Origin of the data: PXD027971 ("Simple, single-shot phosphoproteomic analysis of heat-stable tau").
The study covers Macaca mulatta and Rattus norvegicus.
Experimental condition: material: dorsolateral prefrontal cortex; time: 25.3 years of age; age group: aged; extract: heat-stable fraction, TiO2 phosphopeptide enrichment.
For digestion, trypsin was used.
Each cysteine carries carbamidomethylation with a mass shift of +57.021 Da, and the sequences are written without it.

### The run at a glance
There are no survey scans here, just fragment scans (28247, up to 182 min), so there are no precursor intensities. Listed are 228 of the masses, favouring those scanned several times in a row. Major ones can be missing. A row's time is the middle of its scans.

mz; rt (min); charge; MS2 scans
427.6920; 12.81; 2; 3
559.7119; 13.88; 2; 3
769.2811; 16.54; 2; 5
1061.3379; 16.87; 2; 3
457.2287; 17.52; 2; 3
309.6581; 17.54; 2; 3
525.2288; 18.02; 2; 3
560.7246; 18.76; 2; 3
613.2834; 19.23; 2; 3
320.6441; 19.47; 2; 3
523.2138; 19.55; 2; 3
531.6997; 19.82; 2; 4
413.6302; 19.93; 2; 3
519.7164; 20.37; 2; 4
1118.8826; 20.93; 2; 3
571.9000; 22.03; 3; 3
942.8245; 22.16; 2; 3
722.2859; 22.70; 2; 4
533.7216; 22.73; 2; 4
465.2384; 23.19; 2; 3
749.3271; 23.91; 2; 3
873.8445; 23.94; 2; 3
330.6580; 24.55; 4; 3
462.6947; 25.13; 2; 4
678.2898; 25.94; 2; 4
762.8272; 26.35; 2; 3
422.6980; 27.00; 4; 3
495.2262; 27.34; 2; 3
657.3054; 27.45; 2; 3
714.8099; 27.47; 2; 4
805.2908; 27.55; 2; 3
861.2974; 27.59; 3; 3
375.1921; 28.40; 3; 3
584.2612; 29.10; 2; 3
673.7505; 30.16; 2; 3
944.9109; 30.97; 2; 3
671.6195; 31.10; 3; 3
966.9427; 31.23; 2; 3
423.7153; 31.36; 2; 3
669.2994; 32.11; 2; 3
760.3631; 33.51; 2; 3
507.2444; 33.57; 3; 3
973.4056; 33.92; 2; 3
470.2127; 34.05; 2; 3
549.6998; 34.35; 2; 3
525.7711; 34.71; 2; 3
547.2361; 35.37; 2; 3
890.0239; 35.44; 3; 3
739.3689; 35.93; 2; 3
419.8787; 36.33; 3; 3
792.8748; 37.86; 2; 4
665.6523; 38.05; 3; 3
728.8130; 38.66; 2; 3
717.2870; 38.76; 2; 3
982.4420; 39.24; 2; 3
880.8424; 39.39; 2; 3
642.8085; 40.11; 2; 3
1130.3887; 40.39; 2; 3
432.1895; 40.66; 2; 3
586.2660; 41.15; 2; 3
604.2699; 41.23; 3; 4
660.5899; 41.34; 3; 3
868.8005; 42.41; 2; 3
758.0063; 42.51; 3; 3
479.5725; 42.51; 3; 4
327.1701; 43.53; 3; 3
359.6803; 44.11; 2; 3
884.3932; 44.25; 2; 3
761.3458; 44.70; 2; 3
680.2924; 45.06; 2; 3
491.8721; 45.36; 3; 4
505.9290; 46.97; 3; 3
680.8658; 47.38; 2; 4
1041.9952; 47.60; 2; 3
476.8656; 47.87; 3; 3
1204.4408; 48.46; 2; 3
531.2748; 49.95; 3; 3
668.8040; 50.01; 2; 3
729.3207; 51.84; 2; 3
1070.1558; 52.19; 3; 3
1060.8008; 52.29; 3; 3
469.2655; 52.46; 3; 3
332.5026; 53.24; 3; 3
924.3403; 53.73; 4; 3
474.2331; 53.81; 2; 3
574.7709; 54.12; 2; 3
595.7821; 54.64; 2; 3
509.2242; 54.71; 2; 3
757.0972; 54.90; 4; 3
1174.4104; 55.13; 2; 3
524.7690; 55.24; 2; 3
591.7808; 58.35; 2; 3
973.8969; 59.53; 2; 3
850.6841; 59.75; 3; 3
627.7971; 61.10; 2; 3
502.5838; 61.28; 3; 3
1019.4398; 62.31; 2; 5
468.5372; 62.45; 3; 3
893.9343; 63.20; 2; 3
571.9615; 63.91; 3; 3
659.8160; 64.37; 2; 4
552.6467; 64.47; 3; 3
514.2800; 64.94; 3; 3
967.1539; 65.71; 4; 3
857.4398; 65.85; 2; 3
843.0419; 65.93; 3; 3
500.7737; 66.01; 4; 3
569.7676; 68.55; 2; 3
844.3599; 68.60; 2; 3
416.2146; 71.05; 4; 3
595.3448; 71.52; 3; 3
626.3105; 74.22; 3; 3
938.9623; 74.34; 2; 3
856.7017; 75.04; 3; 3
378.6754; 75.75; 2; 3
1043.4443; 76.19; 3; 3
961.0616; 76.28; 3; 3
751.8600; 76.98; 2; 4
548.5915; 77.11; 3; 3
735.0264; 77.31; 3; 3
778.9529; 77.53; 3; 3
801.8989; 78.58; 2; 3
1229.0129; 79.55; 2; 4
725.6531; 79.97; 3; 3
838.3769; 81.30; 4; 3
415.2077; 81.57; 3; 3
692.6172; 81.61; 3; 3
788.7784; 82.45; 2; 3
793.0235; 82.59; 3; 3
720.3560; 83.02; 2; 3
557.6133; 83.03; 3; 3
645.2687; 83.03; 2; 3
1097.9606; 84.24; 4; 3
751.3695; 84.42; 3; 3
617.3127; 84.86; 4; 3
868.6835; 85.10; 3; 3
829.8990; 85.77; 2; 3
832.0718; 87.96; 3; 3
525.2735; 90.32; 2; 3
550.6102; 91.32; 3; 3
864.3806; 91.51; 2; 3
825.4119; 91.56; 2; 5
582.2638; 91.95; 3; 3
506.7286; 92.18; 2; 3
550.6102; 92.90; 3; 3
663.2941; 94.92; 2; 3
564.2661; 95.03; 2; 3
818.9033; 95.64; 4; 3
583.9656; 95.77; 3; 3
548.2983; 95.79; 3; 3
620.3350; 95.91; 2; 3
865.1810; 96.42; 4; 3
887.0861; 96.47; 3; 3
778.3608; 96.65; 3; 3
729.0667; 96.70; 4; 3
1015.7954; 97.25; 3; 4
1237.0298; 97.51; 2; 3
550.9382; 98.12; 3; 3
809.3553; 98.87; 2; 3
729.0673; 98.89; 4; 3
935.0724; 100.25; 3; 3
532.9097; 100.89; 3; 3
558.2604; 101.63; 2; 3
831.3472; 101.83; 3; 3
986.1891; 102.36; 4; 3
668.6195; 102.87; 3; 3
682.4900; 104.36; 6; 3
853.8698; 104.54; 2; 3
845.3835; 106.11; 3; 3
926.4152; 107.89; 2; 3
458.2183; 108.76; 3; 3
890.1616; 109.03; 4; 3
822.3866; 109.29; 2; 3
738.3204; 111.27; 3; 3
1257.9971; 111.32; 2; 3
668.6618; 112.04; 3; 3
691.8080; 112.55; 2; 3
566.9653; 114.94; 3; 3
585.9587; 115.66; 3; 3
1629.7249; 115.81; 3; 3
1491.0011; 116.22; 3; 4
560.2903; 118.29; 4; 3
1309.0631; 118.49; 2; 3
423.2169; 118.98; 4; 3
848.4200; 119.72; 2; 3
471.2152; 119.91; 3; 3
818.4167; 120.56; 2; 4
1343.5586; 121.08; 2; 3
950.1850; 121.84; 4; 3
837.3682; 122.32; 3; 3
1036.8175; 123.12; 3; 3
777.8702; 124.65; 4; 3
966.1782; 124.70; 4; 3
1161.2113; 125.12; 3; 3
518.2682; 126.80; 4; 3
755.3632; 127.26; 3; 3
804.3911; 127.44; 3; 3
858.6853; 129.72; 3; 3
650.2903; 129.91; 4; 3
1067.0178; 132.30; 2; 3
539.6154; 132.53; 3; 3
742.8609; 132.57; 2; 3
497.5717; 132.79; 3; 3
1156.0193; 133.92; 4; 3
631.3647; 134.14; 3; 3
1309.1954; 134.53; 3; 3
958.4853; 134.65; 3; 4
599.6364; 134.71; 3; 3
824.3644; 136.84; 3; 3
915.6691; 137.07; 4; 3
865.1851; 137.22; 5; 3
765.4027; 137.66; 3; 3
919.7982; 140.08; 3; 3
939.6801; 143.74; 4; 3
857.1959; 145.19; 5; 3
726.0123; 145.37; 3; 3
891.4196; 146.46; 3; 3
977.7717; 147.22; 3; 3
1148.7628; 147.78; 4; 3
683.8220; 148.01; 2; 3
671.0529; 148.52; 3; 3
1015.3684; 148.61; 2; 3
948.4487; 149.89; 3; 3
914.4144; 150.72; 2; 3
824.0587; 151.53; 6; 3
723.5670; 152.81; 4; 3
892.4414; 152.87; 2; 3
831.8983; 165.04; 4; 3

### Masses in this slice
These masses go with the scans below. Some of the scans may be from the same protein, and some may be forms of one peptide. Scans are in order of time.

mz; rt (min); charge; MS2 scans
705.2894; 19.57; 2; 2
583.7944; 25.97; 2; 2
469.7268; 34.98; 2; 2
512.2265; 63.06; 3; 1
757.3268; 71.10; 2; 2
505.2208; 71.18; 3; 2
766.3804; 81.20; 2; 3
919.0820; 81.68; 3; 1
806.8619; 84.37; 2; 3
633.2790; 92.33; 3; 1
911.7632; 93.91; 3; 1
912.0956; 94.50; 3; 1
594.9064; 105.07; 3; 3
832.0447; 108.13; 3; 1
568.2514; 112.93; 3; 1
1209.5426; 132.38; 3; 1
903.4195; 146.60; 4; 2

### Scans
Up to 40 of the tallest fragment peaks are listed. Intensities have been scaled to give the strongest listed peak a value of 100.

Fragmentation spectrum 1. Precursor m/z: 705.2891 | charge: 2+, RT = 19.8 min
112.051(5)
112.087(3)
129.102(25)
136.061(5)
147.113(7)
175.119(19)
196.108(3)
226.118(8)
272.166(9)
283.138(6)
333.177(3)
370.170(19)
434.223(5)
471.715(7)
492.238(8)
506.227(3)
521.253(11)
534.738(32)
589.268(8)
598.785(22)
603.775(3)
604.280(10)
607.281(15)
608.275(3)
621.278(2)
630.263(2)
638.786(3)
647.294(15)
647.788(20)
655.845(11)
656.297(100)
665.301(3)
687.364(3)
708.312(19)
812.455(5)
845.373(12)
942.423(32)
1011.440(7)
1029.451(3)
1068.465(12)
Peptide call: DKGS[+79.9663]PHSETSER
Certainty: high, 99%
Protein: Glutamate receptor (GRIN2A, A0A1D5QE40)
Ion assignments: 112.087: imm. R-NH3, 175.119: y1, 226.118: b2-H2O, 283.138: b3-H2O, 370.170: b4-H3PO4, 471.715: y8++, 492.238: y4, 506.227: y9-H3PO4++, 534.738: y10-H3PO4++, 598.785: y11-H3PO4++, 604.280: b6-H3PO4, 621.278: y5, 656.297: p-H3PO4++, 708.312: y6, 845.373: y7, 942.423: y8, 1011.440: y9-H3PO4, 1068.465: y10-H3PO4

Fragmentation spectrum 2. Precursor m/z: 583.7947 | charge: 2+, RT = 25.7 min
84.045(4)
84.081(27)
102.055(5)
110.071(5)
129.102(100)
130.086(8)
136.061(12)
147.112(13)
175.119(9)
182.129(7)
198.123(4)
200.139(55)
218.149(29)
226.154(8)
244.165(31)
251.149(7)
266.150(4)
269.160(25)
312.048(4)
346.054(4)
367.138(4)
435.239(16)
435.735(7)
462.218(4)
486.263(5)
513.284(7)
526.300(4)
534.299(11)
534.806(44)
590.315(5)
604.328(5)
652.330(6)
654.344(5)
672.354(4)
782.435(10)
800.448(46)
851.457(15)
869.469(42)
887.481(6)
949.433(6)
Peptide call: unknown

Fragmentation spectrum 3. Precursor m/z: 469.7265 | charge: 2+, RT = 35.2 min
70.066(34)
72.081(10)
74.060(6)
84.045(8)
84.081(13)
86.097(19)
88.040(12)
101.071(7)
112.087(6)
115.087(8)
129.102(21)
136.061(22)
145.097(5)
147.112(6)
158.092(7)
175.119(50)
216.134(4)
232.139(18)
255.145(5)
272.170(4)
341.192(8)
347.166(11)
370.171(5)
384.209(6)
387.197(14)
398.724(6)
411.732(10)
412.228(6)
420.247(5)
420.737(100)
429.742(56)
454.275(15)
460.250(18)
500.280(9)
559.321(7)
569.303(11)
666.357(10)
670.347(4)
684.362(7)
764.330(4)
Peptide call: no confident match

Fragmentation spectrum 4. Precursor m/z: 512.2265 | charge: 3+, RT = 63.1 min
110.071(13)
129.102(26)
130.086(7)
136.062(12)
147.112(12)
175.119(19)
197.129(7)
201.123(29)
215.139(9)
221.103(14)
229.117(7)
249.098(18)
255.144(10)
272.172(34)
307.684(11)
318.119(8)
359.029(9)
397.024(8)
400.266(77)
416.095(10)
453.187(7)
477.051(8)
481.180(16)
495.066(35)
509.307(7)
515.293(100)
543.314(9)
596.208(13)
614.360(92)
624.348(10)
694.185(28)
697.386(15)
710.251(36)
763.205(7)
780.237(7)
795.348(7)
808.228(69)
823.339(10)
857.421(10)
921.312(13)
Peptide call: [-17.0265]-QHS[+79.9663]YDNIVDKPR
Certainty: high, 99%
Protein: Glutamate receptor (GRIN2A, A0A1D5QE40)
Ion assignments: 110.071: imm. H, 175.119: y1, 221.103: a2, 249.098: b2, 255.144: y2-NH3, 272.172: y2, 307.684: y5++, 318.119: b3-H3PO4, 400.266: y3, 416.095: b3, 481.180: b4-H3PO4, 515.293: y4, 596.208: b5-H3PO4, 614.360: y5, 694.185: b5, 710.251: b6-H3PO4, 780.237: a6, 808.228: b6, 823.339: b7-H3PO4, 921.312: b7

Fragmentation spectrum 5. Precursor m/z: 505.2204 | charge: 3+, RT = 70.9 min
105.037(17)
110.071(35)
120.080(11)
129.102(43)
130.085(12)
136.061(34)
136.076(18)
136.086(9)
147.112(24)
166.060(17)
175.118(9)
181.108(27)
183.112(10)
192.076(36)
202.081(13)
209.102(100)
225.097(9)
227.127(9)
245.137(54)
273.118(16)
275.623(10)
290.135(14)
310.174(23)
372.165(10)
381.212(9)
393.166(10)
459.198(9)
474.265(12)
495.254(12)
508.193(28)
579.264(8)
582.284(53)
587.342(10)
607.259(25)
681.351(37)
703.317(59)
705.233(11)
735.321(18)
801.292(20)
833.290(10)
Peptide call: S[+79.9663]WHDVQVSNAYK
Certainty: high, 99%
Protein: TPD52 like 2 (TPD52L2, A0A1D5QXB8)
Ion assignments: 110.071: imm. H, 129.102: y1-H2O, 130.085: y1-NH3, 136.076: imm. Y, 147.112: y1, 273.118: SNA internal, 310.174: y2, 381.212: y3, 393.166: b3-H3PO4, 495.254: y4, 508.193: b4-H3PO4, 582.284: y5, 607.259: b5-H3PO4, 681.351: y6, 705.233: b5, 735.321: b6-H3PO4, 833.290: b6

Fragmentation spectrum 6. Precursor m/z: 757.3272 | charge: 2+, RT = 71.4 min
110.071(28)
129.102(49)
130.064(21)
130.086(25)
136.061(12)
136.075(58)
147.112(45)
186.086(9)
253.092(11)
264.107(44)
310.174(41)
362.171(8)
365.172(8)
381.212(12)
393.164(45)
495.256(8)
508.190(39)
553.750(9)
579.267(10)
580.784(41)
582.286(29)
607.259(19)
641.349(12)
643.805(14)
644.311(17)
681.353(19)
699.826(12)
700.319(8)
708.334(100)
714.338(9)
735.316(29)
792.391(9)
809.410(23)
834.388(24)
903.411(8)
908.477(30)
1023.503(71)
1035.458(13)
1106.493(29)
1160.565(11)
Same neutral mass as scan 5, in a different charge state and at about the same time. Shared peaks include scan 5's y1, y2, y3, y4, y5 and y6.
Peptide call: S[+79.9663]WHDVQVSNAYK
Certainty: high, 99%
Protein: TPD52 like 2 (TPD52L2, A0A1D5QXB8)
Ion assignments: 110.071: imm. H, 129.102: y1-H2O, 130.086: y1-NH3, 136.075: imm. Y, 147.112: y1, 186.086: NA internal, 253.092: HD internal, 310.174: y2, 381.212: y3, 393.164: b3-H3PO4, 495.256: y4, 508.190: b4-H3PO4, 553.750: b10-H3PO4++, 580.784: y10++, 582.286: y5, 607.259: b5-H3PO4, 681.353: y6, 708.334: p-H3PO4++, 735.316: b6-H3PO4, 792.391: y7-NH3, 809.410: y7, 834.388: b7-H3PO4, 908.477: y8, 1023.503: y9, 1035.458: b9-H3PO4, 1106.493: b10-H3PO4, 1160.565: y10

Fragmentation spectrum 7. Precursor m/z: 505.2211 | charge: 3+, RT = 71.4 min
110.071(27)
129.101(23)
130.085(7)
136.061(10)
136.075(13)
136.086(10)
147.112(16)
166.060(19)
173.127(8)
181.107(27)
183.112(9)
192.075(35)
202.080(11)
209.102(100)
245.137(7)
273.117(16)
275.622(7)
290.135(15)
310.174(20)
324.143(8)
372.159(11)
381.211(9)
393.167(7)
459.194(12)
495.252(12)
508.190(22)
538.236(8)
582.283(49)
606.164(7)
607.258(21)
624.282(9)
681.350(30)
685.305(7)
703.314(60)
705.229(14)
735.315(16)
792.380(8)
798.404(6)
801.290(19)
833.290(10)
The same neutral mass as scan 6, at another charge and at about the same time. Shared peaks include that scan's y1, y2, y3, y4, y5 and y6.
Peptide call: S[+79.9663]WHDVQVSNAYK
Certainty: high, 99%
Protein: TPD52 like 2 (TPD52L2, A0A1D5QXB8)
Ion assignments: 110.071: imm. H, 129.101: y1-H2O, 130.085: y1-NH3, 136.075: imm. Y, 147.112: y1, 273.117: SNA internal, 310.174: y2, 381.211: y3, 393.167: b3-H3PO4, 495.252: y4, 508.190: b4-H3PO4, 538.236: WHDV internal, 582.283: y5, 606.164: b4, 607.258: b5-H3PO4, 681.350: y6, 705.229: b5, 735.315: b6-H3PO4, 792.380: y7-NH3, 833.290: b6

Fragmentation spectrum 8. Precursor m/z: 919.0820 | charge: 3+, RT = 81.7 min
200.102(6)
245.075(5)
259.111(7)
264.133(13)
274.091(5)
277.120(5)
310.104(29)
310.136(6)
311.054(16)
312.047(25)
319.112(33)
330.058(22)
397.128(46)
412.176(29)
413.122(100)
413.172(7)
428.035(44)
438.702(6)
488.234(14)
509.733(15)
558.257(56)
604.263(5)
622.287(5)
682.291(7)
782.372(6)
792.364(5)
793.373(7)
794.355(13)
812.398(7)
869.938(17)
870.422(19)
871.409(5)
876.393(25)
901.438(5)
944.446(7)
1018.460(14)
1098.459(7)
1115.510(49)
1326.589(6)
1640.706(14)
Peptide call: [-17.0265]-QKDGQELSNDLDAQDPPEDMKQDR
Certainty: fairly high, 90%
Protein: Shiftless antiviral inhibitor of ribosomal frameshifting (SHFL, A0A5F8AHH5)
Ion assignments: 310.136: DPP internal, 412.176: b4, 509.733: y8++, 558.257: y9++, 782.372: b7, 792.364: y6, 1018.460: y8, 1098.459: b10, 1115.510: y9, 1326.589: b12, 1640.706: b15

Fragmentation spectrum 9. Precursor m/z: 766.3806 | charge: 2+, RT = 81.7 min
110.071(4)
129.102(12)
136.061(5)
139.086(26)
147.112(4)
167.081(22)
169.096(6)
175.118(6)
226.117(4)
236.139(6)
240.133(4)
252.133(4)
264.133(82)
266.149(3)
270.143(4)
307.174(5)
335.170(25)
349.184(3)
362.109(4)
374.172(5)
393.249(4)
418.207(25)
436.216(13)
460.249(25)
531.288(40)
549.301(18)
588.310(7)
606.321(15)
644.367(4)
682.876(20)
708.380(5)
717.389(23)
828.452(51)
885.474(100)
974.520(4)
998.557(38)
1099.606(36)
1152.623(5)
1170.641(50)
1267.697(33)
Peptide call: S[+79.9663]PPATLGPSLAPTSR
Certainty: high, 99%
Protein: Phosphatidylinositol 4,5-bisphosphate 5-phosphatase A (INPP5J, F6QC29)
Ion assignments: 167.081: b2-H3PO4, 169.096: PA internal, 175.118: y1, 252.133: PAT-H2O internal, 264.133: b3-H3PO4, 266.149: PPA internal, 270.143: PAT internal, 335.170: b4-H3PO4, 362.109: b3, 436.216: b5-H3PO4, 460.249: y4, 531.288: y5, 549.301: b6-H3PO4, 606.321: b7-H3PO4, 644.367: y6, 682.876: y14++, 717.389: p-H3PO4++, 828.452: y8, 885.474: y9, 974.520: b11-H3PO4, 998.557: y10, 1099.606: y11, 1152.623: y12-H2O, 1170.641: y12, 1267.697: y13

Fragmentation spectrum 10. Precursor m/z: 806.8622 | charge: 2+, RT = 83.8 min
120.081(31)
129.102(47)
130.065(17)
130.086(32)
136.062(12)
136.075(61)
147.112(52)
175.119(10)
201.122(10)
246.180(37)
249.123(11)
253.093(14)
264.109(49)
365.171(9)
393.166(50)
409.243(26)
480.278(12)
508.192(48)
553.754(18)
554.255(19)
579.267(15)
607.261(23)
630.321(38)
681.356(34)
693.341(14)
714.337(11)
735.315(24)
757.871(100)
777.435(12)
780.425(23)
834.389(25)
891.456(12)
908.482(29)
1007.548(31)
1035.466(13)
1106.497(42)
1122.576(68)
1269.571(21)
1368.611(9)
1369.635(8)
Peptide call: S[+79.9663]WHDVQVSNAYVK
Certainty: high, 99%
Protein: a variant or close relative of TPD52 like 2 (TPD52L2, A0A1D5QXB8)
Ion assignments: 129.102: y1-H2O, 130.086: y1-NH3, 136.075: imm. Y, 147.112: y1, 246.180: y2, 253.093: HD internal, 393.166: b3-H3PO4, 409.243: y3, 480.278: y4, 508.192: b4-H3PO4, 553.754: b10-H3PO4++, 554.255: b10-H3PO4++ 13C, 607.261: b5-H3PO4, 630.321: y11++, 681.356: y6, 735.315: b6-H3PO4, 757.871: p-H3PO4++, 780.425: y7, 834.389: b7-H3PO4, 891.456: y8-NH3, 908.482: y8, 1007.548: y9, 1035.466: b9-H3PO4, 1106.497: b10-H3PO4, 1122.576: y10, 1269.571: b11-H3PO4

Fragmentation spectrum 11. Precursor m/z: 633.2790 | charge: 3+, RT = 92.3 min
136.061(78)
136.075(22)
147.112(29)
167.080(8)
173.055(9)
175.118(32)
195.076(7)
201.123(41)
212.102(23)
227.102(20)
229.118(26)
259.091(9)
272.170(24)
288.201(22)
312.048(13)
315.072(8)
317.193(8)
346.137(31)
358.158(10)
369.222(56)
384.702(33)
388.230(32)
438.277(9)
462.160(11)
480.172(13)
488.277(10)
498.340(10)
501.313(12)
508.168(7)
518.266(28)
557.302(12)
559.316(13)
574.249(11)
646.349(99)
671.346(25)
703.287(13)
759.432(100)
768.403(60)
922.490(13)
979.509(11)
Peptide call: S[+79.9663]FEVEEVETPNSTPPR
Certainty: fairly high, 95%
Protein: Septin 9 (SEPTIN9, A0A1D5RAF7)
Ion assignments: 175.118: y1, 272.170: y2, 315.072: b2, 346.137: b3-H3PO4, 358.158: EVE internal, 369.222: y3, 384.702: y7++, 557.302: y5, 574.249: b5-H3PO4, 671.346: y6, 703.287: b6-H3PO4, 768.403: y7

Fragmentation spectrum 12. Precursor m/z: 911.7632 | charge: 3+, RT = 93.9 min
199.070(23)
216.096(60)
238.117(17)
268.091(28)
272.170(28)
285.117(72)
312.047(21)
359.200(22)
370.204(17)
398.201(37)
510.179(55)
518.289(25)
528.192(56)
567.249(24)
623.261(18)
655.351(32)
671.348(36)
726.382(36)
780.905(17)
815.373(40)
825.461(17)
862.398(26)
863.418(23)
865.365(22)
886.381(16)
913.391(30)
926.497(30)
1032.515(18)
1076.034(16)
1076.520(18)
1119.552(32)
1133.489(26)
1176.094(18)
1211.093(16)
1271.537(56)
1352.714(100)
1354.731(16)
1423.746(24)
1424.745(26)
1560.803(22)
Peptide call: SQS[+79.9663]LSSTDSSIHAPSEITVAHGSGLGK
Certainty: fairly high, 95%
Protein: Phosphatidylinositide phosphatase SAC2 (INPP5F, H9FRG2)
Ion assignments: 199.070: b2-NH3, 216.096: b2, 285.117: b3-H3PO4, 398.201: b4-H3PO4, 518.289: y6, 655.351: y7, 726.382: y8, 780.905: y16++, 825.461: y9, 926.497: y10, 1032.515: y21++, 1076.034: y22++, 1119.552: y23++, 1176.094: y24++, 1352.714: y14, 1423.746: y15, 1424.745: y15 13C, 1560.803: y16

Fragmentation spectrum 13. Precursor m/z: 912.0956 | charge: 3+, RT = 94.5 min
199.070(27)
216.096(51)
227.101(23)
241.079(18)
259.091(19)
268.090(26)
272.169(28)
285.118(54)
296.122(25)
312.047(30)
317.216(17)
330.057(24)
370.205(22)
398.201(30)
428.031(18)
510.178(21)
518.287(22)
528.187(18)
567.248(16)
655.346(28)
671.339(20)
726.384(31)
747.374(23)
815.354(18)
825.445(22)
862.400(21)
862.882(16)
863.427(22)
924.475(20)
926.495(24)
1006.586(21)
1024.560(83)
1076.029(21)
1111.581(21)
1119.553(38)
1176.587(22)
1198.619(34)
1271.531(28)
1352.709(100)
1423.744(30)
Peptide call: SQS[+79.9663]LSSTDSSIHAPSEITVAHGSGLGK with an M+1 precursor
Certainty: fairly high, 90%
Lower-ranked matches: SQSLS[+79.9663]STDSSIHAPSEITVAHGSGLGK with an M+1 precursor [very low, 5%]
Protein: Phosphatidylinositide phosphatase SAC2 (INPP5F, H9FRG2)
Ion assignments, assuming the first: 199.070: b2-NH3, 216.096: b2, 285.118: b3-H3PO4, 317.216: y3, 398.201: b4-H3PO4, 518.287: y6, 655.346: y7, 726.384: y8, 825.445: y9, 924.475: y19++, 926.495: y10, 1076.029: y22++, 1119.553: y23++, 1352.709: y14, 1423.744: y15

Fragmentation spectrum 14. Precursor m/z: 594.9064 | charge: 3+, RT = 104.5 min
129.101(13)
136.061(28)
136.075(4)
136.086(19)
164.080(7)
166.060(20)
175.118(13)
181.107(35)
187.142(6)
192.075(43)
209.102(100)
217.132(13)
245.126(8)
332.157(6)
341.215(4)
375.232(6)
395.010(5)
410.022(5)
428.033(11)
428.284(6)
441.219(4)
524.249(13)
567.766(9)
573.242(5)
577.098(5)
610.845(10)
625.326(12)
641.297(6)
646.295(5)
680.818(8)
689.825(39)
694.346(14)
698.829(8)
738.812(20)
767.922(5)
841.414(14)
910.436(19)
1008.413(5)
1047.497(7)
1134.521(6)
Peptide call: AHPFSHS[+79.9663]FS[+79.9663]SYSIR
Certainty: fairly high, 90%
Protein: TPD52 like 2 (TPD52L2, A0A1D5QXB8)
Ion assignments: 136.075: imm. Y, 175.118: y1, 181.107: a2, 209.102: b2, 217.132: PF-CO internal, 245.126: PF internal, 375.232: y3, 573.242: y9-H3PO4++, 625.326: y5, 694.346: y6-H3PO4, 738.812: y12-H3PO4++, 841.414: y7-H3PO4, 1008.413: y8-H3PO4

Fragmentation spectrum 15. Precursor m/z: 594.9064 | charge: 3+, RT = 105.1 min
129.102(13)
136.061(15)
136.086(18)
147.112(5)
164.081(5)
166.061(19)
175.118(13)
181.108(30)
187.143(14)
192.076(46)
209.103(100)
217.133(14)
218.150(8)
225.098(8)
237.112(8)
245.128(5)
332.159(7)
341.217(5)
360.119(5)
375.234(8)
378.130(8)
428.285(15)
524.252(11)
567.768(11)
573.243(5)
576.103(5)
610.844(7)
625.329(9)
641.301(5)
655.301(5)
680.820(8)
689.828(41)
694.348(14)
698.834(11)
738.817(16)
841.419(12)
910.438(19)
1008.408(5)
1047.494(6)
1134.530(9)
Same precursor as scan 14. The peaks in common include scan 14's b2, y1, y3 and y5.
Peptide call: AHPFSHS[+79.9663]FS[+79.9663]SYSIR
Certainty: fairly high, 90%
Protein: TPD52 like 2 (TPD52L2, A0A1D5QXB8)
Ion assignments: 175.118: y1, 181.108: a2, 209.103: b2, 332.159: PFS internal, 375.234: y3, 573.243: y9-H3PO4++, 625.329: y5, 694.348: y6-H3PO4, 738.817: y12-H3PO4++, 841.419: y7-H3PO4, 1008.408: y8-H3PO4

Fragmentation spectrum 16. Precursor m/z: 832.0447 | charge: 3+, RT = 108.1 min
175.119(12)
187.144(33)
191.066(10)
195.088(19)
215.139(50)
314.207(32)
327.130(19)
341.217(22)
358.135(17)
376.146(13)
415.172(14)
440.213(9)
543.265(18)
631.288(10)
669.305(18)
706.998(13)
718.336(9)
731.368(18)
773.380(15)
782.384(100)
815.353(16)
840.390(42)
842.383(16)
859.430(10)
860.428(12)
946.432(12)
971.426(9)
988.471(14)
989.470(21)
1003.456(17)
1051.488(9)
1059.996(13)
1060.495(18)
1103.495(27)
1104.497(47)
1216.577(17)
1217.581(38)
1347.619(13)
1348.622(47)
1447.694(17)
Peptide call: HGGYKPSDEHKTDLNPDNLQGGD
Certainty: high, 99%
Protein: Creatine kinase B-type (CKB, A0A1D5RHN0)
Ion assignments: 191.066: y2, 195.088: b2, 327.130: NPD internal, 358.135: y4-H2O, 376.146: y4, 415.172: b4, 440.213: DLNP internal, 543.265: b5, 815.353: y8, 840.390: b15++, 842.383: b8, 946.432: b17++, 971.426: b9, 1003.456: b18++, 1051.488: b19-NH3++, 1059.996: b19++, 1060.495: b19++ 13C

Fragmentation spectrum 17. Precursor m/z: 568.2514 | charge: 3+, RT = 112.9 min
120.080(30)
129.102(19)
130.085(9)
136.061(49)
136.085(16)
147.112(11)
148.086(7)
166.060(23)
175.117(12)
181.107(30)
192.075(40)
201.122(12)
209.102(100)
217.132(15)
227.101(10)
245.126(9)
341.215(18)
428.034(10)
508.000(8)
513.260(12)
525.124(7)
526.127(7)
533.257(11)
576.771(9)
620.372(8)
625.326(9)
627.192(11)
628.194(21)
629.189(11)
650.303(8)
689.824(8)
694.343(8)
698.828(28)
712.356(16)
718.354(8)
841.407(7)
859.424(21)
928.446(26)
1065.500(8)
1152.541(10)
Relative to scan 14, the neutral mass is about 79.96 Da lighter. Shared peaks include that scan's b2, y1 and y5.
Peptide call: AHPFSHS[+79.9663]FSSYSIR
Certainty: high, 98%
Protein: TPD52 like 2 (TPD52L2, A0A1D5QXB8)
Ion assignments: 120.080: imm. F, 175.117: y1, 181.107: a2, 201.122: SI internal, 209.102: b2, 217.132: PF-CO internal, 245.126: PF internal, 533.257: y9-H3PO4++, 576.771: y10-H3PO4++, 625.326: y5, 650.303: y11-H3PO4++, 694.343: y6-H2O, 698.828: y12-H3PO4++, 712.356: y6, 841.407: y7-H2O, 859.424: y7, 928.446: y8-H3PO4, 1065.500: y9-H3PO4, 1152.541: y10-H3PO4

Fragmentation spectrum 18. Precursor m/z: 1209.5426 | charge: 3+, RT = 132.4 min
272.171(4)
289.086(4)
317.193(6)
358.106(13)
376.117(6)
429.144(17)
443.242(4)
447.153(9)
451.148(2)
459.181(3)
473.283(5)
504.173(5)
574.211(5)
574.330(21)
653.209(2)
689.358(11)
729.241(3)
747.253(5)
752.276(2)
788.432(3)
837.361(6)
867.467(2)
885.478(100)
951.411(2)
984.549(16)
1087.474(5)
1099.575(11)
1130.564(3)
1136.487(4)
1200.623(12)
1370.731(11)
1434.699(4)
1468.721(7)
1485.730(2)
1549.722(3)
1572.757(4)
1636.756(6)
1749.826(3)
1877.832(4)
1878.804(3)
Peptide call: [+42.0106]-MDSAGQDINLNS[+79.9663]PNKGLLSDSM[+15.9949]TDVPVDTGVAAR
Certainty: fairly high, 90%
Protein: a variant or close relative of TPD52 like 2 (TPD52L2, A0A1D5QXB8)
Ion assignments: 289.086: b2, 317.193: y3, 358.106: b3-H2O, 376.117: b3, 429.144: b4-H2O, 443.242: y9++, 447.153: b4, 451.148: DSM[+15.9949]T internal, 473.283: y5, 504.173: b5, 574.330: y6, 689.358: y7, 729.241: b7-H2O, 747.253: b7, 788.432: y8, 867.467: y9-H2O, 885.478: y9, 984.549: y10, 1087.474: b10, 1099.575: y11, 1200.623: y12, 1434.699: y14, 1549.722: y15, 1572.757: y16-CH4SO, 1636.756: y16, 1749.826: y17, 1877.832: b17

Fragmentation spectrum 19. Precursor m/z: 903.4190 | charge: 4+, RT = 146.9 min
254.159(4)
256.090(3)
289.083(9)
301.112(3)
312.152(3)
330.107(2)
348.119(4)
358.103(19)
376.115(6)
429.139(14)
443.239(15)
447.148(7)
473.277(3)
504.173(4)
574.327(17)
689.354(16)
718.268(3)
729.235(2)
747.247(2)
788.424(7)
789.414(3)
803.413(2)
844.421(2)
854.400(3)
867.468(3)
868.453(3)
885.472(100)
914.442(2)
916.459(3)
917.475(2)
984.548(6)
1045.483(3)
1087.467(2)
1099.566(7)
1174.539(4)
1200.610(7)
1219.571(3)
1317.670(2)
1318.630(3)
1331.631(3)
Relative to scan 18, the neutral mass is about 15.96 Da lighter. The peaks in common include that scan's y6, y7, y8, y9, y9++, y10, y11 and y12.
Peptide call: [+42.0106]-MDSAGQDINLNS[+79.9663]PNKGLLSDSMTDVPVDTGVAAR
Certainty: medium, 65%
Lower-ranked matches: [+42.0106]-MDSAGQDINLNSPNKGLLS[+79.9663]DSMTDVPVDTGVAAR [very low, 15%]; [+42.0106]-MDSAGQDINLNSPNKGLLSDS[+79.9663]MTDVPVDTGVAAR [very low, 10%]
Protein: a variant or close relative of TPD52 like 2 (TPD52L2, A0A1D5QXB8)
Ion assignments, assuming the first: 289.083: b2, 301.112: GQD internal, 312.152: DVP internal, 348.119: a3, 358.103: b3-H2O, 376.115: b3, 429.139: b4-H2O, 443.239: y9++, 447.148: b4, 473.277: y5, 504.173: b5, 574.327: y6, 689.354: y7, 747.247: b7, 788.424: y8, 867.468: y9-H2O, 868.453: y9-NH3, 885.472: y9, 984.548: y10, 1087.467: b10, 1099.566: y11, 1200.610: y12

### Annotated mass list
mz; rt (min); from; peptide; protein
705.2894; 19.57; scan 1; DKGS[+79.9663]PHSETSER; GRIN2A
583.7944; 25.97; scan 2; unknown; -
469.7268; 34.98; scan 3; unknown; -
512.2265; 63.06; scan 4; [-17.0265]-QHS[+79.9663]YDNIVDKPR; GRIN2A
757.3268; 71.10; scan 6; S[+79.9663]WHDVQVSNAYK; TPD52L2
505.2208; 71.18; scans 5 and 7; S[+79.9663]WHDVQVSNAYK; TPD52L2
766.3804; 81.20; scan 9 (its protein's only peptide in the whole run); S[+79.9663]PPATLGPSLAPTSR; INPP5J (rests on one peptide)
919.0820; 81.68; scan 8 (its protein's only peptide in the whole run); [-17.0265]-QKDGQELSNDLDAQDPPEDMKQDR; SHFL (rests on one peptide)
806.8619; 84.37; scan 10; S[+79.9663]WHDVQVSNAYVK; a variant or close relative of TPD52L2
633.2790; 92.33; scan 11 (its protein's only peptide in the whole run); S[+79.9663]FEVEEVETPNSTPPR; SEPTIN9 (rests on one peptide)
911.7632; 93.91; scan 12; SQS[+79.9663]LSSTDSSIHAPSEITVAHGSGLGK; INPP5F
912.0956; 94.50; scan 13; SQS[+79.9663]LSSTDSSIHAPSEITVAHGSGLGK with an M+1 precursor (site uncertain); INPP5F
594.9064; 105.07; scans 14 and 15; AHPFSHS[+79.9663]FS[+79.9663]SYSIR; TPD52L2
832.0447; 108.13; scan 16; HGGYKPSDEHKTDLNPDNLQGGD; CKB
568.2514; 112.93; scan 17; AHPFSHS[+79.9663]FSSYSIR; TPD52L2
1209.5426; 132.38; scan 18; [+42.0106]-MDSAGQDINLNS[+79.9663]PNKGLLSDSM[+15.9949]TDVPVDTGVAAR; a variant or close relative of TPD52L2
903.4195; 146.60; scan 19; [+42.0106]-MDSAGQDINLNS[+79.9663]PNKGLLSDSMTDVPVDTGVAAR (site uncertain); a variant or close relative of TPD52L2

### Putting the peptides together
- Scans 1 and 4: 2 peptides of Glutamate receptor (GRIN2A, A0A1D5QE40). These scans cover residues 1195-1206 and 1289-1300 of its 1464 residues.
- Scans 5, 6, 7, 10, 14, 15, 17, 18 and 19: 4 peptides of TPD52 like 2 (TPD52L2, A0A1D5QXB8) or of its close relatives.